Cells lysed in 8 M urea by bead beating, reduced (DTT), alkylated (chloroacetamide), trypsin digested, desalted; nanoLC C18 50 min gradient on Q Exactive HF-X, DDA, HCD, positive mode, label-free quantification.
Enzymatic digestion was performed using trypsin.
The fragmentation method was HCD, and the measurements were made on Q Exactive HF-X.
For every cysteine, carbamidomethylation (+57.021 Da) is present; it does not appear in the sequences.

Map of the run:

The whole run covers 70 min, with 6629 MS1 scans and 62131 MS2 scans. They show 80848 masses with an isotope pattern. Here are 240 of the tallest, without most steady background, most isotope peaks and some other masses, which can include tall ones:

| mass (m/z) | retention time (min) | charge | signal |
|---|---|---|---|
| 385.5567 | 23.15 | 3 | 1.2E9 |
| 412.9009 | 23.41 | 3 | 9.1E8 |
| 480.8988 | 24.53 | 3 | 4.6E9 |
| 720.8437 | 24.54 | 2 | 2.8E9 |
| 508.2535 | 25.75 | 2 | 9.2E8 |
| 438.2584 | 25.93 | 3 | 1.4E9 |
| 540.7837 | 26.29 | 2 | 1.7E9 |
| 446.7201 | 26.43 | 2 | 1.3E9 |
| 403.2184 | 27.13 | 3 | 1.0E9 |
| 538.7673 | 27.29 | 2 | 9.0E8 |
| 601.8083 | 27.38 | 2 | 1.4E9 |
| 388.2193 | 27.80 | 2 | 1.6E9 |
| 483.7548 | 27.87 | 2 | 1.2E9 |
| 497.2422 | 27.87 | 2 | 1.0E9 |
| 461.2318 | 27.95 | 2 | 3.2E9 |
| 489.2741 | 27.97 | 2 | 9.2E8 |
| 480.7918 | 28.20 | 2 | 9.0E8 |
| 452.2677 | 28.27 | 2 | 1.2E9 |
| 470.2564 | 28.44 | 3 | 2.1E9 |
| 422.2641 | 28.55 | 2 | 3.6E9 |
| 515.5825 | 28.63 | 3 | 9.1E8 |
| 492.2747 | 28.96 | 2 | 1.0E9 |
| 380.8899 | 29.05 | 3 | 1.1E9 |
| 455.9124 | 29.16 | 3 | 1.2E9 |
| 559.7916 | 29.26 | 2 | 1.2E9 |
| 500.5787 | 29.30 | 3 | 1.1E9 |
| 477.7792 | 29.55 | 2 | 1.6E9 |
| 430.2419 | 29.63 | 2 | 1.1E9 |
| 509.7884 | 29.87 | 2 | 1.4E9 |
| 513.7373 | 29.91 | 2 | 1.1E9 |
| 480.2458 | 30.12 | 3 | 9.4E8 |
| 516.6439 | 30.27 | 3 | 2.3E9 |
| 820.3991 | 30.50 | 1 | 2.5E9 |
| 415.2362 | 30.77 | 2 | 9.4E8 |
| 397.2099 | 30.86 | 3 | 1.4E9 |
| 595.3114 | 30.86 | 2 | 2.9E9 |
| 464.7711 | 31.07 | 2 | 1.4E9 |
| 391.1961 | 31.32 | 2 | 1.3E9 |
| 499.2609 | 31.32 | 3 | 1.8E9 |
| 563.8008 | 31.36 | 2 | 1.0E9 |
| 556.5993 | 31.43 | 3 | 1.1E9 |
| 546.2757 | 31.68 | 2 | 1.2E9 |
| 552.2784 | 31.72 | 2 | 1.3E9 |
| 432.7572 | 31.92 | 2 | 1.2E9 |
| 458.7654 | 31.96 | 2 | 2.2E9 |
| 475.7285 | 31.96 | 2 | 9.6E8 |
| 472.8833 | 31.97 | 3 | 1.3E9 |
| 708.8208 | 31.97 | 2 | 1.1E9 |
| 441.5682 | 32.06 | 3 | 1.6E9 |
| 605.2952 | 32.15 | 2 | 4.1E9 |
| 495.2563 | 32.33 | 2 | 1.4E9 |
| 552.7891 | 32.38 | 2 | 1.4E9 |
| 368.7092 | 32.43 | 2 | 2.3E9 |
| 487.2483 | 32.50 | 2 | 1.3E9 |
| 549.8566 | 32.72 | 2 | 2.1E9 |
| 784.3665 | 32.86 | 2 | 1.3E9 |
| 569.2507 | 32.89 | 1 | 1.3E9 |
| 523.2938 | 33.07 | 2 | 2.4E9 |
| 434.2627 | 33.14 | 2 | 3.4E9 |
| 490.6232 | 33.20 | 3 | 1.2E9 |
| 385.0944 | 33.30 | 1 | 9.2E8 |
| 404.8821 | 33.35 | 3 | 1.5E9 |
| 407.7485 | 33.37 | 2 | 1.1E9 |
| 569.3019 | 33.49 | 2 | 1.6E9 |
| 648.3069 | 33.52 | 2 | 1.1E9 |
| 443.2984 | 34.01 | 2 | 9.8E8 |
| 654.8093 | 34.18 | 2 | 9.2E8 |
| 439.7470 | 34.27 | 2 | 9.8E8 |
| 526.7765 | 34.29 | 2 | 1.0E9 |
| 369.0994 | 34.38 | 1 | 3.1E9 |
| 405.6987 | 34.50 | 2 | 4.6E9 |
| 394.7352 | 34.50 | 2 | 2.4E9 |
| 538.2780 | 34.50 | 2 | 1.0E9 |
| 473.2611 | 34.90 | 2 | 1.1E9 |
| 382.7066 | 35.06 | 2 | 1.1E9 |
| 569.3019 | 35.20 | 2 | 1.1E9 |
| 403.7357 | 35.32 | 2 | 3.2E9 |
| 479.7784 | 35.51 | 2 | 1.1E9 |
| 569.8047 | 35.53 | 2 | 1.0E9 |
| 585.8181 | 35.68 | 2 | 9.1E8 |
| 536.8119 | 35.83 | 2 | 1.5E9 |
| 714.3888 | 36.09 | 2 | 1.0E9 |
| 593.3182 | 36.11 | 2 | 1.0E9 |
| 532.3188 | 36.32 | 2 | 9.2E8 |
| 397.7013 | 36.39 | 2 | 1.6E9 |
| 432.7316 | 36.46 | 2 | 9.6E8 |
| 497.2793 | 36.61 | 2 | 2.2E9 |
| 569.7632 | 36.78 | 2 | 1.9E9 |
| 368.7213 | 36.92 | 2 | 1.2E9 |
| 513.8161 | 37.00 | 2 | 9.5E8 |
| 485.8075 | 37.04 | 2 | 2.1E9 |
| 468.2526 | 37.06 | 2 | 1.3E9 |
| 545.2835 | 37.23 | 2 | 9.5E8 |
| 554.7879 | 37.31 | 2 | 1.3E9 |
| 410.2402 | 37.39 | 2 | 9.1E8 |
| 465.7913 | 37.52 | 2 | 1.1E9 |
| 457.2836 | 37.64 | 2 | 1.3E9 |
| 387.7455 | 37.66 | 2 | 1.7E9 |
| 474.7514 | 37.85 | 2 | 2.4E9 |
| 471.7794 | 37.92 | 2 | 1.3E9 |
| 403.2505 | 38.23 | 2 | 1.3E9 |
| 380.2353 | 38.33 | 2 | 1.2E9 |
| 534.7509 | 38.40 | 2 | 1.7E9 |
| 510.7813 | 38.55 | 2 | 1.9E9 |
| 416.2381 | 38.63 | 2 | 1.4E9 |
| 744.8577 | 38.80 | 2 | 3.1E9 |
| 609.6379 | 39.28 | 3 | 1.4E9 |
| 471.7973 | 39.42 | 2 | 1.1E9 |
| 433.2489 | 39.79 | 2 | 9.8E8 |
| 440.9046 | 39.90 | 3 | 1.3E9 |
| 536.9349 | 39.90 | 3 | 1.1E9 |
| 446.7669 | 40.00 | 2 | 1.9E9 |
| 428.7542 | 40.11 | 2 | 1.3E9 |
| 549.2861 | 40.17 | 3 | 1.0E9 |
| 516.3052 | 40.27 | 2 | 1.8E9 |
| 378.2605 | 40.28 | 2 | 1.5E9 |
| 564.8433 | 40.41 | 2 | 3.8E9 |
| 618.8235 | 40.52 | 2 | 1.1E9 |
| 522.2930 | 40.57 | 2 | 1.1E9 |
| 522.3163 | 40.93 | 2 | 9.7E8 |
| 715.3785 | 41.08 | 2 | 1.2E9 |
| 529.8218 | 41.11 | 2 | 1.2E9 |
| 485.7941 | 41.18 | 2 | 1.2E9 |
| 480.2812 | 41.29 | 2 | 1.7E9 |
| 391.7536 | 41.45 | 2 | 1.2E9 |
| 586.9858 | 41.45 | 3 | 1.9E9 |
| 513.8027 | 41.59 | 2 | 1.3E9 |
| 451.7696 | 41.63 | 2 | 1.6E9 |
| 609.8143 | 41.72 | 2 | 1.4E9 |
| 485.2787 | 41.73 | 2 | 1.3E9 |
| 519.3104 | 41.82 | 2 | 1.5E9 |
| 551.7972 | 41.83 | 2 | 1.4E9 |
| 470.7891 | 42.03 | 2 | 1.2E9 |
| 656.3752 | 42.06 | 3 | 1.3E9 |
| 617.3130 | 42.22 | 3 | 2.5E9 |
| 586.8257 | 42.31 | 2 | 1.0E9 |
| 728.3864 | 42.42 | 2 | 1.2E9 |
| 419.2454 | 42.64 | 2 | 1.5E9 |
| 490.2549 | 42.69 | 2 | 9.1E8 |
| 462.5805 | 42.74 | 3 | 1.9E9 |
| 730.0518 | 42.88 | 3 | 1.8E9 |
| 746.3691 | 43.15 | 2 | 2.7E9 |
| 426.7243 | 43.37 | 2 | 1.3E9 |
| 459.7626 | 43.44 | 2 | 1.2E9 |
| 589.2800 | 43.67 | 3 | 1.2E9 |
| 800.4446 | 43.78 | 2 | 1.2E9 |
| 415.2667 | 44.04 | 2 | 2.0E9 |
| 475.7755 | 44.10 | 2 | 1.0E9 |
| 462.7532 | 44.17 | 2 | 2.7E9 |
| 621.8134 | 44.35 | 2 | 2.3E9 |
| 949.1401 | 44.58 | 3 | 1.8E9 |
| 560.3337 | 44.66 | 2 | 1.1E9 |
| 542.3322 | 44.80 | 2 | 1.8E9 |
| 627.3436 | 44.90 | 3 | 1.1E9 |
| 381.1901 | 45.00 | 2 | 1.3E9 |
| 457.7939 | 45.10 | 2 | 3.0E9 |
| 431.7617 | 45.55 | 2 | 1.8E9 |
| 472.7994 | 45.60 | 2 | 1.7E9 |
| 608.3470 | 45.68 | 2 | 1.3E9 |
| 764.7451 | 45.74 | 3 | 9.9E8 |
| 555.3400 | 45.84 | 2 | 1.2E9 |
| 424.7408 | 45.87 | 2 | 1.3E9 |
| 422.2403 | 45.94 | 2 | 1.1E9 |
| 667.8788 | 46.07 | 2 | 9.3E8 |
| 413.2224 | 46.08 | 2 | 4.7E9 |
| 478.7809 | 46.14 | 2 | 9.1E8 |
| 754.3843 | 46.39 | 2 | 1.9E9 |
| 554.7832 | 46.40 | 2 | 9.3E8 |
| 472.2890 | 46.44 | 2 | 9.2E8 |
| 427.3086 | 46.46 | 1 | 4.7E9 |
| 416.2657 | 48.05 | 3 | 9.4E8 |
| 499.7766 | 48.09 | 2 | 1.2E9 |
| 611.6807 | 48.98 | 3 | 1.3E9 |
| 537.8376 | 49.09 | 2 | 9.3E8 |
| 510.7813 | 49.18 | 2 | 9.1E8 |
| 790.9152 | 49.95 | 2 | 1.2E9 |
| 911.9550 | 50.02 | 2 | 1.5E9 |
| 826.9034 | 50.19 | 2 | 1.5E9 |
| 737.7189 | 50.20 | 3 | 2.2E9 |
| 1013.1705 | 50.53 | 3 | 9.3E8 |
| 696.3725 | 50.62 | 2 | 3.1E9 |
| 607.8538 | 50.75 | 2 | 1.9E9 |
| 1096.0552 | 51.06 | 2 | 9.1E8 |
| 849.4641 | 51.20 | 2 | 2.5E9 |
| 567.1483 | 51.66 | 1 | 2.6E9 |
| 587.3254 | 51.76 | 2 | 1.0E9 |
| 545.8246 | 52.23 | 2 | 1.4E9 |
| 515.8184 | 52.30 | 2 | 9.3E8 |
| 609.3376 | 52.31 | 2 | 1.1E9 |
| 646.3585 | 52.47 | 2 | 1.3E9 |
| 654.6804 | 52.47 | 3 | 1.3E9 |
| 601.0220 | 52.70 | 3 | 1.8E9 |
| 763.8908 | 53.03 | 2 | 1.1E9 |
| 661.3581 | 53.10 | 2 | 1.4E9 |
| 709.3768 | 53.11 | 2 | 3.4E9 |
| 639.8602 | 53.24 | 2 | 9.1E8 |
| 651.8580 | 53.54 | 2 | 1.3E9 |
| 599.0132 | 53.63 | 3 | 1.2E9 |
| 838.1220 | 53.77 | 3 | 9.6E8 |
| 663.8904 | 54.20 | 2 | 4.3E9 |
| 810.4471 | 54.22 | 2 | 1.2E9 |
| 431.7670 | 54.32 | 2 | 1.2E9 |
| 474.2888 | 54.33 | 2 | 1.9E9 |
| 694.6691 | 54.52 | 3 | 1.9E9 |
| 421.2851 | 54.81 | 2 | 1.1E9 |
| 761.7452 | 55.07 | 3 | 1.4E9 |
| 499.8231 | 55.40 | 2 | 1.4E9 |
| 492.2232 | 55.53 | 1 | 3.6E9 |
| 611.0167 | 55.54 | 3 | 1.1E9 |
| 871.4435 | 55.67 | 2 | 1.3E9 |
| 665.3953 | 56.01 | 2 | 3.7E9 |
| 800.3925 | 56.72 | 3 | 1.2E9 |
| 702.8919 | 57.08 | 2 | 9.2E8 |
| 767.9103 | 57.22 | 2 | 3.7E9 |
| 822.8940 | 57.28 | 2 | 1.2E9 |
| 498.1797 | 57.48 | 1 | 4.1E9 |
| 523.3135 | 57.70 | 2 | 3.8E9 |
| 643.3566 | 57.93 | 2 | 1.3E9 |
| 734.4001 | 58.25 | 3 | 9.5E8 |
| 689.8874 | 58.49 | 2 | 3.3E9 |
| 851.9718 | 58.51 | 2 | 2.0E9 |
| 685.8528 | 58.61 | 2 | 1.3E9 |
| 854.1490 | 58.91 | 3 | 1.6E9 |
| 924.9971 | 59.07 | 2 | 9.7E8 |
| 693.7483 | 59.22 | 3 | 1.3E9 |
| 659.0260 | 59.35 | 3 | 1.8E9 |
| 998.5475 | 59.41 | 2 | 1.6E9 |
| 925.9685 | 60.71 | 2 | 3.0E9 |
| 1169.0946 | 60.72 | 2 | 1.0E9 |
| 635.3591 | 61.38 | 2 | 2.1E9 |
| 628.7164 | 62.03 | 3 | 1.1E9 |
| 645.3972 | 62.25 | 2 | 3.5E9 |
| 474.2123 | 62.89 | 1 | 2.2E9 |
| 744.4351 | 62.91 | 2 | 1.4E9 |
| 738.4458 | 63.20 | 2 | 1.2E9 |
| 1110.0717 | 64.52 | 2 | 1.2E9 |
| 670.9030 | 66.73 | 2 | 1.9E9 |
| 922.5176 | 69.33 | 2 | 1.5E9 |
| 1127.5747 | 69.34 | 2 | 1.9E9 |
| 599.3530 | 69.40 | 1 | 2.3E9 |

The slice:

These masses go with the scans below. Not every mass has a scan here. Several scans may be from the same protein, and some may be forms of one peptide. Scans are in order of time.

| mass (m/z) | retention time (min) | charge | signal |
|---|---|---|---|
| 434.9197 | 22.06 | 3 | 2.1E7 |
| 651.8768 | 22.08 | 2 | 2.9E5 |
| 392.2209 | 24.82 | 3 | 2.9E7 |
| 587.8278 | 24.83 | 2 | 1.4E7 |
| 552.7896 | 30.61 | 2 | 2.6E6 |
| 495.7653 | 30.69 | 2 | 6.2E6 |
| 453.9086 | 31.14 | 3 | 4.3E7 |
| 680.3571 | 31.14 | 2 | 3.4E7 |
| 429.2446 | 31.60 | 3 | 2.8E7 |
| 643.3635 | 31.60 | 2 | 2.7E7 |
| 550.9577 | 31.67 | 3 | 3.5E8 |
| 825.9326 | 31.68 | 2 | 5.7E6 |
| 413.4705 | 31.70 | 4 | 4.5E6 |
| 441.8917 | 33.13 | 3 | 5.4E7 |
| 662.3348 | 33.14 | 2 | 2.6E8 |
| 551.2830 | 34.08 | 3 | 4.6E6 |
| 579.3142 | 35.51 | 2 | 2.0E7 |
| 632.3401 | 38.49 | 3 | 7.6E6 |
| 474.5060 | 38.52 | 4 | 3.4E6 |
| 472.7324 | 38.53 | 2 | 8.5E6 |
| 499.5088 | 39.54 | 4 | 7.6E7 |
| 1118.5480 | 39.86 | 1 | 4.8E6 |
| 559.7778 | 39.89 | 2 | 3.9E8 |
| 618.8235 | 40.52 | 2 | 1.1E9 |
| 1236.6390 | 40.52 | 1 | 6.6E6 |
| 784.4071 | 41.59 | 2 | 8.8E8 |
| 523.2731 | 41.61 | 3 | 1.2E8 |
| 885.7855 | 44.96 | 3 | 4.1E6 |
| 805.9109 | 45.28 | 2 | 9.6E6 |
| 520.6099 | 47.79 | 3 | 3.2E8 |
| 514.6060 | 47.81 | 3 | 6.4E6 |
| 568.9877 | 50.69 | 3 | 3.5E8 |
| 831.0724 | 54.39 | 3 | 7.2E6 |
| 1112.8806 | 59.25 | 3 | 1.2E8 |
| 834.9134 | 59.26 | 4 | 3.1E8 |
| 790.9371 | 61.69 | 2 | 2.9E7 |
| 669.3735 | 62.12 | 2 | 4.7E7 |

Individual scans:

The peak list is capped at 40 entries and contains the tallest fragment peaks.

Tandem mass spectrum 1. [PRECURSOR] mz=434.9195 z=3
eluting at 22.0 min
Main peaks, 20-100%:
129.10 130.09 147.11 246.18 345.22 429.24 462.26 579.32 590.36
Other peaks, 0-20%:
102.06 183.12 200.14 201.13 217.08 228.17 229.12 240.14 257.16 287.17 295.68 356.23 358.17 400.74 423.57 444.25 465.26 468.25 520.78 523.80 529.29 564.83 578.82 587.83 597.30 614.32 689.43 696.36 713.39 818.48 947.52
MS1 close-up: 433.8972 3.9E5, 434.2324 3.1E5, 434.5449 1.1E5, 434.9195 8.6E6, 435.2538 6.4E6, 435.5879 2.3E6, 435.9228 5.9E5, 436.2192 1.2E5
Potential peptides:
#1 KQVEEVKSEVK (0.99)
Annotation:
y1 +K 147.11
y2 +V 246.18
y4 +SE 462.26
y5 +K 590.36
y5++ 295.68
y6 +V 689.43
y6++ 345.22
y7 +E 818.48
y8 +E 947.52
y9++ +V 523.80
y10++ +Q 587.83
b2 +KQ 257.16
b3 +V 356.23
b5 +EE 614.32
b6 +V 713.39
b9++ +KSE 529.29
b10++ +V 578.82
y1-H2O 129.10
y1-NH3 130.09
y2-H2O 228.17
y4-H2O 444.25
y5-NH3++ 287.17
y7-H2O++ 400.74
y8-H2O++ 465.26
y10-NH3++ 579.32
b2-NH3 240.14
b4-NH3 468.25
b5-NH3 597.30
b6-NH3 696.36
b9-NH3++ 520.78
precursor-NH3+++ 429.24
int. VE-CO 201.13
int. SE 217.08
int. VE 229.12
int. VEE 358.17
imm(E) 102.06

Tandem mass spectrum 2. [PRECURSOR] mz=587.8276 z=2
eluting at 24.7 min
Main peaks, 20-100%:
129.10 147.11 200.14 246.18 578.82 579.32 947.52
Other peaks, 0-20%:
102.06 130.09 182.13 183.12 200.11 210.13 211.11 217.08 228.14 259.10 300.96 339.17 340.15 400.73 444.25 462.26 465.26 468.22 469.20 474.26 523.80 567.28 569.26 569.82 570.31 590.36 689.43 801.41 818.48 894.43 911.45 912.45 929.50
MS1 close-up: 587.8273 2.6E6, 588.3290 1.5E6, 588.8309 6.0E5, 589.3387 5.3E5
Against scan 1, this peptide measures about 128.10 Da lighter. Recurring here: scan 1's y1, y2, y4, y5, y6, y7, y8 and y9++. Moved by the same mass: that scan's b3 to 228.14 (b2 here).
Potential peptides:
#1 QVEEVKSEVK (0.99)
Annotation:
y1 +K 147.11
y2 +V 246.18
y4 +SE 462.26
y5 +K 590.36
y6 +V 689.43
y7 +E 818.48
y8 +E 947.52
y8++ 474.26
y9++ +V 523.80
b2 +QV 228.14
y1-H2O 129.10
y1-NH3 130.09
y4-H2O 444.25
y7-H2O++ 400.73
y8-H2O 929.50
y8-H2O++ 465.26
b2-H2O 210.13
b2-NH3 211.11
b3-H2O 339.17
b3-NH3 340.15
b4-H2O 468.22
b4-NH3 469.20
b5-H2O 567.28
b8-H2O 911.45
b8-NH3 912.45
a2 200.14
precursor-H2O++ 578.82
precursor-NH3++ 579.32
int. SE 217.08
int. EE 259.10
imm(E) 102.06

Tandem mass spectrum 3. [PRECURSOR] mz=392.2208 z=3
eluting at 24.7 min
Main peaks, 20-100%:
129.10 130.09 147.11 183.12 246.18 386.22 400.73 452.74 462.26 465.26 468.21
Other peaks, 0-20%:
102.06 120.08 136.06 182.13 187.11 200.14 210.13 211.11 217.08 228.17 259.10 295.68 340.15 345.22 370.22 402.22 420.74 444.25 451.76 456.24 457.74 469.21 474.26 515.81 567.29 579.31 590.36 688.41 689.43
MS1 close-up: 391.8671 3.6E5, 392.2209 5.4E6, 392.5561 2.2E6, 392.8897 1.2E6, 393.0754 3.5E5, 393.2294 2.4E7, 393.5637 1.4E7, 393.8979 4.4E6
The same neutral mass as scan 2, at another charge and at about the same time. Recurring here: that scan's y1, y2, y4, y5, y6 and y8++.
Potential peptides:
#1 QVEEVKSEVK (0.99)
Annotation:
y1 +K 147.11
y2 +V 246.18
y4 +SE 462.26
y5 +K 590.36
y5++ 295.68
y6 +V 689.43
y6++ 345.22
y8++ +EE 474.26
y1-H2O 129.10
y1-NH3 130.09
y2-H2O 228.17
y4-H2O 444.25
y7-H2O++ 400.73
y8-H2O++ 465.26
b2-H2O 210.13
b2-NH3 211.11
b3-NH3 340.15
b4-H2O 468.21
b5-H2O 567.29
a2 200.14
precursor-H2O+++ 386.22
int. SE 217.08
int. EE 259.10
imm(E) 102.06

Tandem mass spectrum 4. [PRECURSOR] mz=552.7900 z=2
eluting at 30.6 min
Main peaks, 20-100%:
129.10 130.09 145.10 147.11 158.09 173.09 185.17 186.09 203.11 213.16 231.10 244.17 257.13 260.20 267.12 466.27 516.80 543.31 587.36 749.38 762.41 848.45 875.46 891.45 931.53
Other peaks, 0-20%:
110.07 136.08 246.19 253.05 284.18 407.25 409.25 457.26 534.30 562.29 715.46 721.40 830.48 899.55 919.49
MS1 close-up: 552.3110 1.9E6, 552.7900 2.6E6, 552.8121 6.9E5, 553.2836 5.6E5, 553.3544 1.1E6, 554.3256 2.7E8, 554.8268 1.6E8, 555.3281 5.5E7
Potential peptides:
#1 NAAVDATSDIK (0.99)
Annotation:
y1 +K 147.11
y2 +I 260.20
y7 749.38
y8 +V 848.45
y9 +A 919.49
b2 +NA 186.09
b3 +A 257.13
y1-H2O 129.10
y1-NH3 130.09
a2 158.09

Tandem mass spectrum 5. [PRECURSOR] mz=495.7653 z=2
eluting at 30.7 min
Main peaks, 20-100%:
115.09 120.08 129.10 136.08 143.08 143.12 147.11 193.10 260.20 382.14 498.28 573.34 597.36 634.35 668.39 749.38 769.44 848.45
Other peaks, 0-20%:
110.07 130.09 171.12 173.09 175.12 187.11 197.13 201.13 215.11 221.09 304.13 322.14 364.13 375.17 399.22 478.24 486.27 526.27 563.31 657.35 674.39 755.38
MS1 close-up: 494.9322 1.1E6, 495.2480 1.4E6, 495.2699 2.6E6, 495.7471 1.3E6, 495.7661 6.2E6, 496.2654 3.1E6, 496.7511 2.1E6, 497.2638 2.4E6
Against scan 4, this peptide measures about 114.05 Da lighter. Shared peaks include scan 4's y1, y2, y7 and y8. Moved by the same mass: that scan's b3 to 143.08 (b2 here).
Potential peptides:
#1 AAVDATSDIK (0.99)
Annotation:
y1 +K 147.11
y2 +I 260.20
y5 +TSD 563.31
y6 +A 634.35
y7 +D 749.38
y8 +V 848.45
b2 +AA 143.08
y1-H2O 129.10
y1-NH3 130.09
a2 115.09

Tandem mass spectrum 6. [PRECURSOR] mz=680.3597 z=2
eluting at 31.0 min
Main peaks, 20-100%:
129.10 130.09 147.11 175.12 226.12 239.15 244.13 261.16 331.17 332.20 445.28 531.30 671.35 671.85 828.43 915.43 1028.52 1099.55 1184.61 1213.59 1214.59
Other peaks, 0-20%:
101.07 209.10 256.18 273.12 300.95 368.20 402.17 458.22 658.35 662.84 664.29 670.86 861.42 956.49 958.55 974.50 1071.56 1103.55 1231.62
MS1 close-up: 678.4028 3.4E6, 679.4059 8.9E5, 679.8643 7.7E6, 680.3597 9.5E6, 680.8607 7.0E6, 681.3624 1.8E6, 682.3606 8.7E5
Potential peptides:
#1 SGQELREDLANK (0.99)
Annotation:
y1 +K 147.11
y2 +N 261.16
y3 +A 332.20
y4 +L 445.28
y8 958.55
b3 +SGQ 273.12
b4 +E 402.17
b6 +LR 671.35
b8 +ED 915.43
b8++ 458.22
b9 +L 1028.52
b10 +A 1099.55
b11 +N 1213.59
y1-H2O 129.10
y1-NH3 130.09
y2-NH3 244.13
y7-NH3 828.43
a10 1071.56
precursor-NH3++ 671.85
imm(Q) 101.07
b11 iso1 1214.59

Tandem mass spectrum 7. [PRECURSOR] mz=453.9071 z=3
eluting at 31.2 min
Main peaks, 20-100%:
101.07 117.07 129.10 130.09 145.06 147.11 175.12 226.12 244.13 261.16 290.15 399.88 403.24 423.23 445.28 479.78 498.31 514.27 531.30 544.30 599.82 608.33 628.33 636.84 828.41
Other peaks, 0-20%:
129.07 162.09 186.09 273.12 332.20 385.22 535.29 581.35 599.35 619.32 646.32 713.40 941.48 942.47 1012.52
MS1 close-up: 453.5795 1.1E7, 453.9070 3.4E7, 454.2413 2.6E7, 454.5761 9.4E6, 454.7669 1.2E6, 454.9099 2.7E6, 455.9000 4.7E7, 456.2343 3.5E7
The same neutral mass as scan 6, at another charge and at about the same time. Shared peaks include that scan's b3, y1, y2, y3 and y4.
Potential peptides:
#1 SGQELREDLANK (0.99)
Annotation:
y1 +K 147.11
y2 +N 261.16
y3 +A 332.20
y4 +L 445.28
y7++ +RED 423.23
y8++ +L 479.78
y9++ +E 544.30
y10++ +Q 608.33
y11++ +G 636.84
b2 +SG 145.06
b3 +Q 273.12
y1-H2O 129.10
y1-NH3 130.09
y2-NH3 244.13
y9-H2O++ 535.29
y10-NH3++ 599.82
y11-NH3++ 628.33
a2 117.07
int. GQ 186.09
int. LRED 514.27
imm(Q) 101.07
Likely interfering peptide: VRELTNDQLDR [z=3] - y1 175.12, y2 290.15, b3 385.22, y3 403.24, b4 498.31, y4 531.30, y5 646.32, b6 713.40

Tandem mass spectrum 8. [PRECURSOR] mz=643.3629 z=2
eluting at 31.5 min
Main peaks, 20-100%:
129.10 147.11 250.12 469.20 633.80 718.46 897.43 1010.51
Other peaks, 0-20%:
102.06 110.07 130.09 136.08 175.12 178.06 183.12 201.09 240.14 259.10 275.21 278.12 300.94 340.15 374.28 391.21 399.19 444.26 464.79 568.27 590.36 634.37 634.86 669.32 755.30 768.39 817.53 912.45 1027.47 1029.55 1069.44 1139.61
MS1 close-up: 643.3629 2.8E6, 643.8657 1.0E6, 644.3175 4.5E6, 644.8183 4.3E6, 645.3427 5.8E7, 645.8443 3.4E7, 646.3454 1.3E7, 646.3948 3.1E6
Potential peptides:
#1 [-17.0265]-QVEEVKSEVKK (0.99)
Annotation:
y1 +K 147.11
y2 +K 275.21
y3 +V 374.28
y5 +SE 590.36
y6 +K 718.46
y7 +V 817.53
b3 +[-17.0265]-QVE 340.15
b4 +E 469.20
b5 +V 568.27
b8 +KSE 912.45
b10 +VK 1139.61
y1-H2O 129.10
y1-NH3 130.09
y8-H2O++ 464.79
a2 183.12
precursor-H2O++ 634.37
precursor-NH3++ 634.86
imm(E) 102.06

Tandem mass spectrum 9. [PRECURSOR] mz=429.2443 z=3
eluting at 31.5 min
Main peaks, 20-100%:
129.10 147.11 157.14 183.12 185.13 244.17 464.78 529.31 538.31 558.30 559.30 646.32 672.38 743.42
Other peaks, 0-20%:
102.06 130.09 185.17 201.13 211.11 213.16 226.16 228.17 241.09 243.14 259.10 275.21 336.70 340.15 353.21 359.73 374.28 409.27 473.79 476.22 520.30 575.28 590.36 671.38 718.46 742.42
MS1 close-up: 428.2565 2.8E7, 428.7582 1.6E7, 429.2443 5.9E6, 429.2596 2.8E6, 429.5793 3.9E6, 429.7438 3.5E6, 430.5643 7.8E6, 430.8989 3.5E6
Same neutral mass as scan 8, at another charge and at about the same time. Shared peaks include that scan's b3, y1, y2, y3, y5 and y6.
Potential peptides:
#1 [-17.0265]-QVEEVKSEVKK (0.99)
Annotation:
y1 +K 147.11
y2 +K 275.21
y3 +V 374.28
y5 +SE 590.36
y6 +K 718.46
y6++ 359.73
y7++ +V 409.27
y8++ +E 473.79
y9++ +E 538.31
b2 +[-17.0265]-QV 211.11
b3 +E 340.15
y1-H2O 129.10
y1-NH3 130.09
y8-H2O++ 464.78
y9-H2O++ 529.31
a2 183.12
imm(E) 102.06

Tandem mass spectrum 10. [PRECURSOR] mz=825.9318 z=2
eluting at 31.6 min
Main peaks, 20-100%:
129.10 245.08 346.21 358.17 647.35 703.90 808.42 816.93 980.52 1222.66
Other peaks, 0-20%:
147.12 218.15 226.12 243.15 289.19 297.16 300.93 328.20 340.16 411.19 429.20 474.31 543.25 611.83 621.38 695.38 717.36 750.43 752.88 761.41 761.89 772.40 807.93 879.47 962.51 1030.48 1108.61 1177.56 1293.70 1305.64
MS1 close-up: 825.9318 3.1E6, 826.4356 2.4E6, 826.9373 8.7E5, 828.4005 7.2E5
Potential peptides:
#1 EDLANKTEEFKGAAK (0.99)
Annotation:
y1 +K 147.12
y2 +A 218.15
y3 +A 289.19
y4 +G 346.21
y5 +K 474.31
y6 +F 621.38
y7 +E 750.43
y8 +E 879.47
y9 +T 980.52
y10 +K 1108.61
y11 +N 1222.66
y11++ 611.83
y12 +A 1293.70
y12++ 647.35
y13++ +L 703.90
y14++ +D 761.41
b2 +ED 245.08
b3 +L 358.17
b4 +A 429.20
b5 +N 543.25
b7 +KT 772.40
b9 +EE 1030.48
b10 +F 1177.56
b11 +K 1305.64
b13++ +GA 717.36
b14++ +A 752.88
y1-H2O 129.10
y4-H2O 328.20
y9-H2O 962.51
y13-NH3++ 695.38
b3-H2O 340.16
b4-H2O 411.19
precursor-H2O++ 816.93
int. NK 243.15

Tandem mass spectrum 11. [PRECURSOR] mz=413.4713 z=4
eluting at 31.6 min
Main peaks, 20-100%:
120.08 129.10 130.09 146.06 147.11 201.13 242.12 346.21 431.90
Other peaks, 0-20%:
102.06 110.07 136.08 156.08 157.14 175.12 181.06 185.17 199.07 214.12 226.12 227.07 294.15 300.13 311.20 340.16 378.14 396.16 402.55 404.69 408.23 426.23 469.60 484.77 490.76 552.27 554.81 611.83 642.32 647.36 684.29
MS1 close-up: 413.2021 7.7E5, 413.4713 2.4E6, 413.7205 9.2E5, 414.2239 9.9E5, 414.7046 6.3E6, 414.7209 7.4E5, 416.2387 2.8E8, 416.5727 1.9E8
Same neutral mass as scan 10, at another charge and at about the same time. The peaks in common include scan 10's y1, y4, y11++ and y12++.
Potential peptides:
#1 EDLANKTEEFKGAAK (0.99)
Annotation:
y1 +K 147.11
y4 +GAA 346.21
y6++ +FK 311.20
y9++ +TEE 490.76
y10++ +K 554.81
y11++ +N 611.83
y11+++ 408.23
y12++ +A 647.36
y12+++ 431.90
y13+++ +L 469.60
y1-H2O 129.10
y1-NH3 130.09
y2-NH3 201.13
b2-H2O 227.07
b3-H2O 340.16
a1 102.06
imm(F) 120.08

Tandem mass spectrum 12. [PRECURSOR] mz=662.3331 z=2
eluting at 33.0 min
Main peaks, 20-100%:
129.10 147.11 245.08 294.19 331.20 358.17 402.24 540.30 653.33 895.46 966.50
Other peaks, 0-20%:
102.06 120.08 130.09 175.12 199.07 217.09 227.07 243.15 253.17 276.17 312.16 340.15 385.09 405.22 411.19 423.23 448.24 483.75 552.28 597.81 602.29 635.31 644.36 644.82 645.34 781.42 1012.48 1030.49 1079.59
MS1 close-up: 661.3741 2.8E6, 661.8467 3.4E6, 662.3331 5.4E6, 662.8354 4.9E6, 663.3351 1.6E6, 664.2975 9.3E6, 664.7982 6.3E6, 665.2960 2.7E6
Against scan 10, this peptide measures about 327.20 Da lighter. The peaks in common include scan 10's b2, b3, b9 and y1. Shifted by that mass: scan 10's y6 to 294.19 (y2 here), y7 to 423.23 (y3 here), y8 to 552.28 (y4 here), y10 to 781.42 (y6 here), y11 to 895.46 (y7 here).
Potential peptides:
#1 EDLANKTEEFK (0.99)
Annotation:
y1 +K 147.11
y2 +F 294.19
y3 +E 423.23
y4 +E 552.28
y6 +KT 781.42
y7 +N 895.46
y7++ 448.24
y8 +A 966.50
y8++ 483.75
y9 +L 1079.59
y9++ 540.30
y10++ +D 597.81
b2 +ED 245.08
b3 +L 358.17
b9 1030.49
y1-H2O 129.10
y1-NH3 130.09
y2-H2O 276.17
y3-H2O 405.22
y5-H2O 635.31
b2-H2O 227.07
b3-H2O 340.15
b4-H2O 411.19
b9-H2O 1012.48
a1 102.06
a2 217.09
precursor-H2O++ 653.33
int. NK 243.15
imm(F) 120.08

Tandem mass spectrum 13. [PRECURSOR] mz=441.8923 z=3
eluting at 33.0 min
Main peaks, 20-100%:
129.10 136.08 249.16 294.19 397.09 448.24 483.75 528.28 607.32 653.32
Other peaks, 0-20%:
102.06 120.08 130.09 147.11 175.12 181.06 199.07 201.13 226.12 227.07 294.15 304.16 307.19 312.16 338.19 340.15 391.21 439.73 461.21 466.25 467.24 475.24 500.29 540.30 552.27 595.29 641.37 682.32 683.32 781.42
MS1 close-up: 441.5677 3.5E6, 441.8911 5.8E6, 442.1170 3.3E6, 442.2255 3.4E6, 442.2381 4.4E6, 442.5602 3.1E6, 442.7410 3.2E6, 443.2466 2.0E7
The same neutral mass as scan 12, in a different charge state and at about the same time. The peaks in common include that scan's y1, y2, y4, y6, y7++, y8++ and y9++.
Potential peptides:
#1 EDLANKTEEFK (0.99)
Annotation:
y1 +K 147.11
y2 +F 294.19
y4 +EE 552.27
y5 +T 653.32
y6 +K 781.42
y6++ 391.21
y7++ +N 448.24
y8++ +A 483.75
y9++ +L 540.30
y1-H2O 129.10
y1-NH3 130.09
y7-NH3++ 439.73
y8-NH3++ 475.24
b2-H2O 227.07
b3-H2O 340.15
a1 102.06
imm(F) 120.08

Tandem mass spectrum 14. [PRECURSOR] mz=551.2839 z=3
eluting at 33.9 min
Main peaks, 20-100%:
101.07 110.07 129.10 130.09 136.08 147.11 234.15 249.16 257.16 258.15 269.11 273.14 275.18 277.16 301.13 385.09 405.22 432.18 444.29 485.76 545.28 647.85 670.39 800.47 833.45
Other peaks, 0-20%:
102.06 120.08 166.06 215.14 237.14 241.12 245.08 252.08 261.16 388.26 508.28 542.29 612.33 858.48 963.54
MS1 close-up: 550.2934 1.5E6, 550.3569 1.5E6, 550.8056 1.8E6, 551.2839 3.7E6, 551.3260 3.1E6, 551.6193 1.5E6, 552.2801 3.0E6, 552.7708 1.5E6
Potential peptides:
#1 EDLAN[+0.9840]KTEEFKGAAK (0.30)
Annotation:
y1 +K 147.11
y11++ 612.33
y12++ +A 647.85
b2 +ED 245.08
y1-NH3 130.09
a1 102.06
precursor-H2O+++ 545.28
imm(F) 120.08

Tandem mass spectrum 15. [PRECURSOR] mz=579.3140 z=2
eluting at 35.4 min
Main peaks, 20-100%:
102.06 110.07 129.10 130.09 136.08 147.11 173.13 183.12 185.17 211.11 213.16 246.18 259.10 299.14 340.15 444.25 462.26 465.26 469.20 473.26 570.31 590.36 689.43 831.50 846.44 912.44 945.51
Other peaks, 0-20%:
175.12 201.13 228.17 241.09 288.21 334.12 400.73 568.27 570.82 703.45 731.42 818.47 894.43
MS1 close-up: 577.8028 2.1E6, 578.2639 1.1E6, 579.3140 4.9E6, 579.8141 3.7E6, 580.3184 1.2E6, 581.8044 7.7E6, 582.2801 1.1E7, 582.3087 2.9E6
Against scan 3, this peptide measures about 17.03 Da lighter. Recurring here: scan 3's y1, y2, y4, y5 and y6.
Potential peptides:
#1 [-17.0265]-QVEEVKSEVK (0.99)
Annotation:
y1 +K 147.11
y2 +V 246.18
y4 +SE 462.26
y5 +K 590.36
y6 +V 689.43
y7 +E 818.47
b2 +[-17.0265]-QV 211.11
b3 +E 340.15
b4 +E 469.20
b5 +V 568.27
b8 +KSE 912.44
y1-H2O 129.10
y1-NH3 130.09
y2-H2O 228.17
y4-H2O 444.25
y7-H2O++ 400.73
y8-H2O++ 465.26
b8-H2O 894.43
a2 183.12
precursor-H2O++ 570.31
int. EE-H2O 241.09
int. EE 259.10
imm(E) 102.06

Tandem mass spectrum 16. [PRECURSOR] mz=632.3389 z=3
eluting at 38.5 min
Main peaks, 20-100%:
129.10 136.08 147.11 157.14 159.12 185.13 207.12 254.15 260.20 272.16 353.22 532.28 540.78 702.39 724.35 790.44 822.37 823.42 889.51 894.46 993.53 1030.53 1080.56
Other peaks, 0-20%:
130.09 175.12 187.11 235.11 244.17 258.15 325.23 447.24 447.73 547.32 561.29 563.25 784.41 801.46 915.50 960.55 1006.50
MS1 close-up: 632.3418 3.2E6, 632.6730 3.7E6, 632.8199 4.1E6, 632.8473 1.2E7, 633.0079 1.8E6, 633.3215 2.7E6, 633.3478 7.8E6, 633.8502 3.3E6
Potential peptides:
#1 GAAKDYTDLAVDKGTEIK (0.90)
Annotation:
y1 +K 147.11
y2 +I 260.20
y5 +GTE 547.32
y7 +DK 790.44
y8 +V 889.51
y9 +A 960.55
y14++ 784.41
b8 822.37
b10 +LA 1006.50
y1-H2O 129.10
y1-NH3 130.09
imm(Y) 136.08
Likely interfering peptide: ALSVAVYNHYK [z=2] - b2 185.13, b3 272.16, y3 447.24, y4 561.29, y5 724.35, y6 823.42, y7 894.46, y8 993.53, y9 1080.56

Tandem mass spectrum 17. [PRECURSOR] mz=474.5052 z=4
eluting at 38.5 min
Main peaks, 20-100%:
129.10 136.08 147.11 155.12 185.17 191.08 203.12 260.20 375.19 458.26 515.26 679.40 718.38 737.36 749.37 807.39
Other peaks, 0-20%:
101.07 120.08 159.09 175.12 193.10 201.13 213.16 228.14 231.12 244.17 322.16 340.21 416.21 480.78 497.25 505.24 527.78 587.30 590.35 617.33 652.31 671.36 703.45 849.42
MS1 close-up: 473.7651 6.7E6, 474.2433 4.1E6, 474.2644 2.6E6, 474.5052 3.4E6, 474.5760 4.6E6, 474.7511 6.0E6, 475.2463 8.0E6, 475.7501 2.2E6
Potential peptides:
#1 GAAKDYTDLAVDKGTEIK (0.60)
Annotation:
y1 +K 147.11
y2 +I 260.20
y9++ 480.78
y13-NH3++ 718.38
a2 101.07
int. KGTE 416.21
imm(Y) 136.08

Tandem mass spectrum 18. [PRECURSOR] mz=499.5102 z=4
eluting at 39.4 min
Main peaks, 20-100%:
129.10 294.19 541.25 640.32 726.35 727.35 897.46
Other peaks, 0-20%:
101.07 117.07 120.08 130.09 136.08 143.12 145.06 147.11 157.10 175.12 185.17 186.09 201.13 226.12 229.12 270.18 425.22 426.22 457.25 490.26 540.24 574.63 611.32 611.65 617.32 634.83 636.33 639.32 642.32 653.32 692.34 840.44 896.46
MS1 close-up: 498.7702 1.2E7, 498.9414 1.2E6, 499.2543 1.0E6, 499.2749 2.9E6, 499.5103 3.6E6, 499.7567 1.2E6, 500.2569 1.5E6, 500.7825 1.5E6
Potential peptides:
#1 SGQELREDLANKTEEFK selected as M+1 (0.85)
Annotation:
y1 +K 147.11
y2 +F 294.19
y5 +TEE 653.32
y14+++ 574.63
y15+++ +Q 617.32
y16+++ +G 636.33
b2 +SG 145.06
y1-H2O 129.10
y1-NH3 130.09
a2 117.07
imm(Q) 101.07
imm(F) 120.08

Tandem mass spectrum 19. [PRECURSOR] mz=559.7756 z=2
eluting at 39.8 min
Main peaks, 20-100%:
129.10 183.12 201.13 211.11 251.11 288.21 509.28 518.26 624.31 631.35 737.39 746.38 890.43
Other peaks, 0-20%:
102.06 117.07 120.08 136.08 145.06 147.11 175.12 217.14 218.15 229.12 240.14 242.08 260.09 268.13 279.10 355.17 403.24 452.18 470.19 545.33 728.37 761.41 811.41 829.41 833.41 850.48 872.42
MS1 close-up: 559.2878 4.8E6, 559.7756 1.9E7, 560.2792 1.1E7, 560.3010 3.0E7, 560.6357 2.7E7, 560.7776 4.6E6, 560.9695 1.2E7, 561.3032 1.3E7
Potential peptides:
#1 EVGSDLDDIR (0.99)
Annotation:
y1 +R 175.12
y2 +I 288.21
y3 +D 403.24
y4 +D 518.26
y5 +L 631.35
y6 +D 746.38
y7 +S 833.41
y8 +G 890.43
b2 +EV 229.12
y6-H2O 728.37
y8-H2O 872.42
b2-H2O 211.11
b3-H2O 268.13
b4-H2O 355.17
b5-H2O 470.19
a1 102.06
a2 201.13
int. GS-CO 117.07
int. GS 145.06
int. GSD-H2O 242.08
int. GSD 260.09
Likely interfering peptide: LKENQDTLLDYQAK [z=3] - y1 147.11, y2 218.15, y4 509.28, y5 624.31, y6 737.39, b7 829.41, y7 850.48

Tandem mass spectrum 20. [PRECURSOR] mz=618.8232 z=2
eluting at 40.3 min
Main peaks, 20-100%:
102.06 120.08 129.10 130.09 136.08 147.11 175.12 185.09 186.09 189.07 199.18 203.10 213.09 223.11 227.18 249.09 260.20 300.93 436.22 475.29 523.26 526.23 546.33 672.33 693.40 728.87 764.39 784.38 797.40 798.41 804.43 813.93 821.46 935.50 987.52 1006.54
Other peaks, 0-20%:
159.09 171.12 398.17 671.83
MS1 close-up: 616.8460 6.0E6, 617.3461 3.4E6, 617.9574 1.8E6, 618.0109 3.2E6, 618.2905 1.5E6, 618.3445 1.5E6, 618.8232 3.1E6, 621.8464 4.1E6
Potential peptides:
#1 ETANQFASQLK (0.99)
Annotation:
y1 +K 147.11
y2 +L 260.20
y4 +SQ 475.29
y5 +A 546.33
y6 +F 693.40
y7 +Q 821.46
y8 +N 935.50
y9 +A 1006.54
y1-H2O 129.10
y1-NH3 130.09
y7-NH3 804.43
b2-H2O 213.09
b4-H2O 398.17
b5-H2O 526.23
a1 102.06
a2 203.10
int. AN 186.09
imm(F) 120.08

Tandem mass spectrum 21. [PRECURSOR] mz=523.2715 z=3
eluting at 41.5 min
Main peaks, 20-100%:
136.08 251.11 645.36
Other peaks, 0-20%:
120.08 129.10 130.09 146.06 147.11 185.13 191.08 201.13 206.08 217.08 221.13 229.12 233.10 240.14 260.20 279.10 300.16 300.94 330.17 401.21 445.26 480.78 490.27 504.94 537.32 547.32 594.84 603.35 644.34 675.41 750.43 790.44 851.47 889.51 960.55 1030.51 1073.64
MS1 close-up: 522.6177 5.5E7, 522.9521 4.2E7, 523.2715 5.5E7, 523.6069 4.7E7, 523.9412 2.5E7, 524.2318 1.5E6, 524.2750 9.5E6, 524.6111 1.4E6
Compared with scan 16, the neutral mass is about 327.20 Da lighter. The peaks in common include that scan's y1, y2, y5, y7, y8 and y9.
Potential peptides:
#1 DYTDLAVDKGTEIK (0.99)
Annotation:
y1 +K 147.11
y2 +I 260.20
y5 +GTE 547.32
y6 +K 675.41
y7 +D 790.44
y8 +V 889.51
y8++ 445.26
y9 +A 960.55
y9++ 480.78
y10 +L 1073.64
y10++ 537.32
y11++ +D 594.84
y12++ +T 645.36
b2 +DY 279.10
y1-H2O 129.10
y1-NH3 130.09
a2 251.11
int. LA 185.13
int. DL-CO 201.13
int. TD 217.08
int. DL 229.12
int. DLA 300.16
int. TDL 330.17
int. TDLA 401.21
imm(Y) 136.08
Likely interfering peptide: EKDAVATTFLNQTK [z=3] - y4 490.27, y5 603.35, y6 750.43, y7 851.47

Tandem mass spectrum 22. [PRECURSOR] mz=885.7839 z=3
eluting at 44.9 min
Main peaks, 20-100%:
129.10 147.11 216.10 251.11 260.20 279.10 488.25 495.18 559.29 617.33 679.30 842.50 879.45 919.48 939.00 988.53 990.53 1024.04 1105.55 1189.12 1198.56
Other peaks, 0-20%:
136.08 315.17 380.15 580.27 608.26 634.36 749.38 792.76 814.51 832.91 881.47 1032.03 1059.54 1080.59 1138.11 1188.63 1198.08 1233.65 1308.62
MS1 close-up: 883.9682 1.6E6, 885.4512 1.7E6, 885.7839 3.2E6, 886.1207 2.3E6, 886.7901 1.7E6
Potential peptides:
#1 DYTDLAVDKGTEIKN[+0.9840]AAVDATSDIK selected as M+1 (0.90)
Annotation:
y1 +K 147.11
y2 +I 260.20
y7 749.38
y9 +AV 919.48
y10 +A 990.53
y11 +N[+0.9840] 1105.55
y12 +K 1233.65
y12++ 617.33
y17++ 881.47
y18++ +D 939.00
y19++ +V 988.53
y20++ +A 1024.04
y21++ +L 1080.59
y22++ +D 1138.11
y23++ +T 1188.63
b2 +DY 279.10
b3 +T 380.15
b4 +D 495.18
b5 +L 608.26
b6 +A 679.30
b12 1308.62
b15++ +IKN[+0.9840] 832.91
b23++ 1198.08
y1-H2O 129.10
a2 251.11
a5 580.27
precursor-H2O+++ 879.45
int. KN[+0.9840]A 315.17
imm(Y) 136.08

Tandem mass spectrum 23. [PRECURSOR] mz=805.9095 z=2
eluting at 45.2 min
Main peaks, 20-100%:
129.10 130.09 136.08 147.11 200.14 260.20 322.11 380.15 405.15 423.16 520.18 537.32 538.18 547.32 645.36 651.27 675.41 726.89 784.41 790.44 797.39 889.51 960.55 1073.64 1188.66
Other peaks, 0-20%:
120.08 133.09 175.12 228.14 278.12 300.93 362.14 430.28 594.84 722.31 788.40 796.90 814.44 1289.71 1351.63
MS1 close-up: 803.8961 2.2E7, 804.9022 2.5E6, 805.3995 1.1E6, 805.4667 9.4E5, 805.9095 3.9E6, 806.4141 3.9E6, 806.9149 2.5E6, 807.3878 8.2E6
Relative to scan 21, the neutral mass is about 43.01 Da heavier. The peaks in common include that scan's y6, y7, y8, y9, y10, y10++, y11++ and y12++. Shifted by that mass: that scan's b2 to 322.11.
Potential peptides:
#1 [+43.0058]-DYTDLAVDKGTEIK (0.85)
Annotation:
y1 +K 147.11
y2 +I 260.20
y5 +GTE 547.32
y6 +K 675.41
y7 +D 790.44
y8 +V 889.51
y9 +A 960.55
y10 +L 1073.64
y10++ 537.32
y11 +D 1188.66
y11++ 594.84
y12 +T 1289.71
y12++ 645.36
y13++ +Y 726.89
b2 +[+43.0058]-DY 322.11
b3 +T 423.16
b4 +D 538.18
b5 +L 651.27
b6 +A 722.31
b12 1351.63
y1-H2O 129.10
y1-NH3 130.09
b3-H2O 405.15
b4-H2O 520.18
precursor-H2O++ 796.90
precursor-NH3++ 797.39
int. YTD-H2O 362.14
int. YTD 380.15
imm(Y) 136.08

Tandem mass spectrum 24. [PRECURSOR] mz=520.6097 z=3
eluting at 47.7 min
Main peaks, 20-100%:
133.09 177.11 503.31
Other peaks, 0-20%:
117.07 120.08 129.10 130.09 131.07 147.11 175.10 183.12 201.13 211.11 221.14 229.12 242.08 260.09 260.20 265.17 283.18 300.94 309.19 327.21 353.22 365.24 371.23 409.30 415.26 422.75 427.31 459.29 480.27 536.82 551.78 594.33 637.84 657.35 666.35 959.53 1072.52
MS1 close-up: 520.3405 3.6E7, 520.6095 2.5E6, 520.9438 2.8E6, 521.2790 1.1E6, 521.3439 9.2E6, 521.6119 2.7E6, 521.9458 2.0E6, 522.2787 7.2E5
Potential peptides:
#1 EVGSDLDDIRAELK (0.99)
Annotation:
y1 +K 147.11
y2 +L 260.20
y6++ 365.24
y7++ +D 422.75
y8 +D 959.53
y8++ 480.27
y9++ +L 536.82
y10++ +D 594.33
y11++ +S 637.84
y12++ +G 666.35
b2 +EV 229.12
y1-H2O 129.10
y1-NH3 130.09
y3-H2O 371.23
y12-H2O++ 657.35
b2-H2O 211.11
a2 201.13

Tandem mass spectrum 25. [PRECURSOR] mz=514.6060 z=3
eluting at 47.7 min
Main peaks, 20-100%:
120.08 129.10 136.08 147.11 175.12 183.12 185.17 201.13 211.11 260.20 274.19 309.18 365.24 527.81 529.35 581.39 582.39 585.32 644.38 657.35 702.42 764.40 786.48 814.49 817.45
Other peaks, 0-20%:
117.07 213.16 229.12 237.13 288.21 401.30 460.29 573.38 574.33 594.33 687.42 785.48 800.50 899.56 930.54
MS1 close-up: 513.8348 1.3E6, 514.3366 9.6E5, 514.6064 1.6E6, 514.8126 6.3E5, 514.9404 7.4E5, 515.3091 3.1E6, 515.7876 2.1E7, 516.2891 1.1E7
Potential peptides:
#1 EVGSDLD[-18.0106]DIRAELK (0.20)
#2 EVGSDLDD[-18.0106]IRAELK (0.20)
Annotation, taking the likeliest candidate:
y1 +K 147.11
y2 +L 260.20
y6++ 365.24
y9++ +LD[-18.0106]D 527.81
y10++ +D 585.32
y12++ +GS 657.35
b2 +EV 229.12
y1-H2O 129.10
b2-H2O 211.11
a2 201.13

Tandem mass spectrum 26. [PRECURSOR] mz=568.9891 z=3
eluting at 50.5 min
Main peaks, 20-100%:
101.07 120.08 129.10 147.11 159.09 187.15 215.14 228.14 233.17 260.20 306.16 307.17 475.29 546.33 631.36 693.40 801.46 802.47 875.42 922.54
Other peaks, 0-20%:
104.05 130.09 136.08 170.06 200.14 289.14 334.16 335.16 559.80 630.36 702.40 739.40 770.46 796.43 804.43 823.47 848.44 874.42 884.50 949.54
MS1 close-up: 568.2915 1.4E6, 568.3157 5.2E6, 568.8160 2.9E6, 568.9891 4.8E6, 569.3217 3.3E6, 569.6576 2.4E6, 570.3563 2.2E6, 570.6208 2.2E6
Against scan 20, this peptide measures about 468.31 Da heavier. Shared peaks include scan 20's y1, y2, y4, y5 and y6.
Potential peptides:
#1 INLKETANQFASQLK (0.99)
Annotation:
y1 +K 147.11
y2 +L 260.20
y4 +SQ 475.29
y5 +A 546.33
y6 +F 693.40
y14++ 796.43
b2 +IN 228.14
b7 770.46
b8 +N 884.50
y1-H2O 129.10
y1-NH3 130.09
y7-NH3 804.43
a2 200.14
imm(Q) 101.07
imm(F) 120.08

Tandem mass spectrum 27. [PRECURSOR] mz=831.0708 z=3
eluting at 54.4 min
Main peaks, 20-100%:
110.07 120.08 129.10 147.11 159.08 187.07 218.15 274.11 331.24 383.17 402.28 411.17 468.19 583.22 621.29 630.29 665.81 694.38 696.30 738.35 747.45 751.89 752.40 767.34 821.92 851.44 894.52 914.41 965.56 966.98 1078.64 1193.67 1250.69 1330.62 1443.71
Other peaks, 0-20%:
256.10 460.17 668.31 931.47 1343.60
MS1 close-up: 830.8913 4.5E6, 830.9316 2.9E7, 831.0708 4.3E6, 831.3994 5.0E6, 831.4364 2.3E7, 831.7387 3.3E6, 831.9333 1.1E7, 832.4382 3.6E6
Potential peptides:
#1 DASADVADSAADVVDVATDKGEEIK (0.90)
Annotation:
y1 +K 147.11
y18++ 931.47
y19++ +A 966.98
b2 +DA 187.07
b3 +S 274.11
b5 +AD 460.17
y1-H2O 129.10
y16-NH3++ 821.92
b3-H2O 256.10
a2 159.08

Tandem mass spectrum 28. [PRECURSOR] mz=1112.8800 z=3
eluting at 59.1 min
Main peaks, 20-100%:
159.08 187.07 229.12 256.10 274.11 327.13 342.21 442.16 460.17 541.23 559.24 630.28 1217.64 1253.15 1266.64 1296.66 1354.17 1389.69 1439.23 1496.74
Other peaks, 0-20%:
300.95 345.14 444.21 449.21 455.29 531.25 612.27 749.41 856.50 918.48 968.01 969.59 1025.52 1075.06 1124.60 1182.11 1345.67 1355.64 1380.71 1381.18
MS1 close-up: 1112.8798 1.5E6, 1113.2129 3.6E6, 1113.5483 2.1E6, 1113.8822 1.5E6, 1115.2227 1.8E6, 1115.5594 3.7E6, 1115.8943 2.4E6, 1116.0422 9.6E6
Against scan 27, this peptide measures about 845.43 Da heavier. The peaks in common include scan 27's b2, b3 and b5. Moved by the same mass, divided by the ion's charge: that scan's y18++ to 1354.17 (y26++ here), y19++ to 1389.69 (y27++ here).
Potential peptides:
#1 DASADVADSAADVVDVATDKGEEIKDTVTETAK (0.99)
Annotation:
y7 749.41
y17++ 918.48
y18++ +V 968.01
y19++ +D 1025.52
y20++ +V 1075.06
y21++ +V 1124.60
y22++ +D 1182.11
y23++ +A 1217.64
y24++ +A 1253.15
y25++ +S 1296.66
y26++ +D 1354.17
y27++ +A 1389.69
y28++ +V 1439.23
y29++ +D 1496.74
b2 +DA 187.07
b3 +S 274.11
b4 +A 345.14
b5 +D 460.17
b6 +V 559.24
b7 +A 630.28
y27-NH3++ 1381.18
b3-H2O 256.10
b4-H2O 327.13
b5-H2O 442.16
b6-H2O 541.23
b7-H2O 612.27
a2 159.08
a6 531.25
int. KGEE 444.21

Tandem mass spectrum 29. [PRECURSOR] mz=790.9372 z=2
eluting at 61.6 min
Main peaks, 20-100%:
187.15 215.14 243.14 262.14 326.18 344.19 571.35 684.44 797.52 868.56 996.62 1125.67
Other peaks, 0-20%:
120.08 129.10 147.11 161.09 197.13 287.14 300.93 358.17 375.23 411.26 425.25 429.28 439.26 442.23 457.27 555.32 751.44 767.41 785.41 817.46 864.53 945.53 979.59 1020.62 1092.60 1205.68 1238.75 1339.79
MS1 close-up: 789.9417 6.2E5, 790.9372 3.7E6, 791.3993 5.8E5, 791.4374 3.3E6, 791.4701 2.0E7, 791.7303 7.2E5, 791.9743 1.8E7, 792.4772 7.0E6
Potential peptides:
#1 SKNGGFLLGAFIGGTAA (0.90)
Annotation:
y2 +AA 161.09
y3 +T 262.14
b8 817.46
b10 +GA 945.53
b11 +F 1092.60
b12 +I 1205.68
y5-H2O 358.17
imm(F) 120.08

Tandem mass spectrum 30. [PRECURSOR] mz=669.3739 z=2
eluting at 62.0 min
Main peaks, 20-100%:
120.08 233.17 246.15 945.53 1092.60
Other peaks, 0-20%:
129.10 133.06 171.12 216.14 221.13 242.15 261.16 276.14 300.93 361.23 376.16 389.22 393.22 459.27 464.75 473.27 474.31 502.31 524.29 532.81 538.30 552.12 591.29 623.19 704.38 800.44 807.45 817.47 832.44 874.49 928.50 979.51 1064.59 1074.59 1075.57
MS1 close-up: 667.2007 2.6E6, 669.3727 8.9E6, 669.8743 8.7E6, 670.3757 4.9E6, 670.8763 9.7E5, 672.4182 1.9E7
Compared with scan 29, the neutral mass is about 243.13 Da lighter. Recurring here: that scan's b8, b10 and b11.
Potential peptides:
#1 SKNGGFLLGAFIGG (0.98)
Annotation:
y2 +GG 133.06
y3 +I 246.15
y4 +F 393.22
b2 +SK 216.14
b6 591.29
b7 +L 704.38
b8 +L 817.47
b9 +G 874.49
b10 +A 945.53
b10++ 473.27
b11 +F 1092.60
b8-NH3 800.44
b10-NH3 928.50
b10-NH3++ 464.75
b11-H2O 1074.59
b11-NH3 1075.57
a11 1064.59
int. LG 171.12
int. FL-CO 233.17
int. LGA 242.15
int. FL 261.16
int. GAF 276.14
int. LGAF 389.22
imm(F) 120.08

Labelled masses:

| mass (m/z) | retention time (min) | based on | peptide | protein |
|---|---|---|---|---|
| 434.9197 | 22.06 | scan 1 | KQVEEVKSEVK | YtxH domain-containing protein (A0AAW9K207) |
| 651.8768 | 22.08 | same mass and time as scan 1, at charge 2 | KQVEEVKSEVK | YtxH domain-containing protein (A0AAW9K207) |
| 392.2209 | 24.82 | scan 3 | QVEEVKSEVK | YtxH domain-containing protein (A0AAW9K207) |
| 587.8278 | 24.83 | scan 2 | QVEEVKSEVK | YtxH domain-containing protein (A0AAW9K207) |
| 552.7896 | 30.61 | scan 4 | NAAVDATSDIK | YtxH domain-containing protein (A0AAW9K207) |
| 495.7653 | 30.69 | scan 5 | AAVDATSDIK | YtxH domain-containing protein (A0AAW9K207) |
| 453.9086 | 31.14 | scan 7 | SGQELREDLANK | YtxH domain-containing protein (A0AAW9K207) |
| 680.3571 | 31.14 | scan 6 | SGQELREDLANK | YtxH domain-containing protein (A0AAW9K207) |
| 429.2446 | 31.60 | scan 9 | [-17.0265]-QVEEVKSEVKK | YtxH domain-containing protein (A0AAW9K207) |
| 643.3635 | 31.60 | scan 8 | [-17.0265]-QVEEVKSEVKK | YtxH domain-containing protein (A0AAW9K207) |
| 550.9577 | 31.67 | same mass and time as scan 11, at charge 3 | EDLANKTEEFKGAAK | YtxH domain-containing protein (A0AAW9K207) |
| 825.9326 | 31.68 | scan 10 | EDLANKTEEFKGAAK | YtxH domain-containing protein (A0AAW9K207) |
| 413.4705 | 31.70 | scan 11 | EDLANKTEEFKGAAK | YtxH domain-containing protein (A0AAW9K207) |
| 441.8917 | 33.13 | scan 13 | EDLANKTEEFK | YtxH domain-containing protein (A0AAW9K207) |
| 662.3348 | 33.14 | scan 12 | EDLANKTEEFK | YtxH domain-containing protein (A0AAW9K207) |
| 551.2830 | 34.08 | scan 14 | EDLAN[+0.9840]KTEEFKGAAK (only a guess) | YtxH domain-containing protein (A0AAW9K207), if the peptide is right |
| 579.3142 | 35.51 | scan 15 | [-17.0265]-QVEEVKSEVK | YtxH domain-containing protein (A0AAW9K207) |
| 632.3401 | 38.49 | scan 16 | GAAKDYTDLAVDKGTEIK | YtxH domain-containing protein (A0AAW9K207) |
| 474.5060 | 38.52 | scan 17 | GAAKDYTDLAVDKGTEIK (uncertain) | YtxH domain-containing protein (A0AAW9K207), if the peptide is right |
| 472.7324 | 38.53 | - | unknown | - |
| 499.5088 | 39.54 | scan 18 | SGQELREDLANKTEEFK selected as M+1 | YtxH domain-containing protein (A0AAW9K207) |
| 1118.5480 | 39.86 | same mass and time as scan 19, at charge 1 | EVGSDLDDIR | YtxH domain-containing protein (A0AAW9K207) |
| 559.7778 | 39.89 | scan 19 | EVGSDLDDIR | YtxH domain-containing protein (A0AAW9K207) |
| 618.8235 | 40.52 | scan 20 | ETANQFASQLK | YtxH domain-containing protein (A0AAW9K207) |
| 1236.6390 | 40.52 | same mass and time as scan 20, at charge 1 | ETANQFASQLK | YtxH domain-containing protein (A0AAW9K207) |
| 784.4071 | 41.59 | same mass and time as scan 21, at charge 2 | DYTDLAVDKGTEIK | YtxH domain-containing protein (A0AAW9K207) |
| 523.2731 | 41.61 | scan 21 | DYTDLAVDKGTEIK | YtxH domain-containing protein (A0AAW9K207) |
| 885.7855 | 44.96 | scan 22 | DYTDLAVDKGTEIKN[+0.9840]AAVDATSDIK selected as M+1 | YtxH domain-containing protein (A0AAW9K207) |
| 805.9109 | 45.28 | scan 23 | [+43.0058]-DYTDLAVDKGTEIK | YtxH domain-containing protein (A0AAW9K207) |
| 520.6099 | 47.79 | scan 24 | EVGSDLDDIRAELK | YtxH domain-containing protein (A0AAW9K207) |
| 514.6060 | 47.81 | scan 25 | EVGSDLD[-18.0106]DIRAELK (only a guess) | YtxH domain-containing protein (A0AAW9K207), if the peptide is right |
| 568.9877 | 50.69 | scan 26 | INLKETANQFASQLK | YtxH domain-containing protein (A0AAW9K207) |
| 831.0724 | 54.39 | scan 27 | DASADVADSAADVVDVATDKGEEIK | YtxH domain-containing protein (A0AAW9K207) |
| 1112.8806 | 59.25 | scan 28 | DASADVADSAADVVDVATDKGEEIKDTVTETAK | YtxH domain-containing protein (A0AAW9K207) |
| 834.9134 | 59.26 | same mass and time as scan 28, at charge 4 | DASADVADSAADVVDVATDKGEEIKDTVTETAK | YtxH domain-containing protein (A0AAW9K207) |
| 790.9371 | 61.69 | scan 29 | SKNGGFLLGAFIGGTAA | YtxH domain-containing protein (A0AAW9K207) |
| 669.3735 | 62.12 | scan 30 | SKNGGFLLGAFIGG | YtxH domain-containing protein (A0AAW9K207) |

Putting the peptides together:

- Scans 1, 2, 3, 4, 5, 6, 7, 8, 9, 10, 11, 12, 13, 15, 16, 18, 19, 20, 21, 22, 23, 24, 26, 27, 28, 29 and 30: 20 peptides of YtxH domain-containing protein (RAK27_06805, A0AAW9K207). These scans cover residues 2-18, 29-89, 94-140 and 166-177 of its 177 residues. Scans 14, 17 and 25 may belong here too.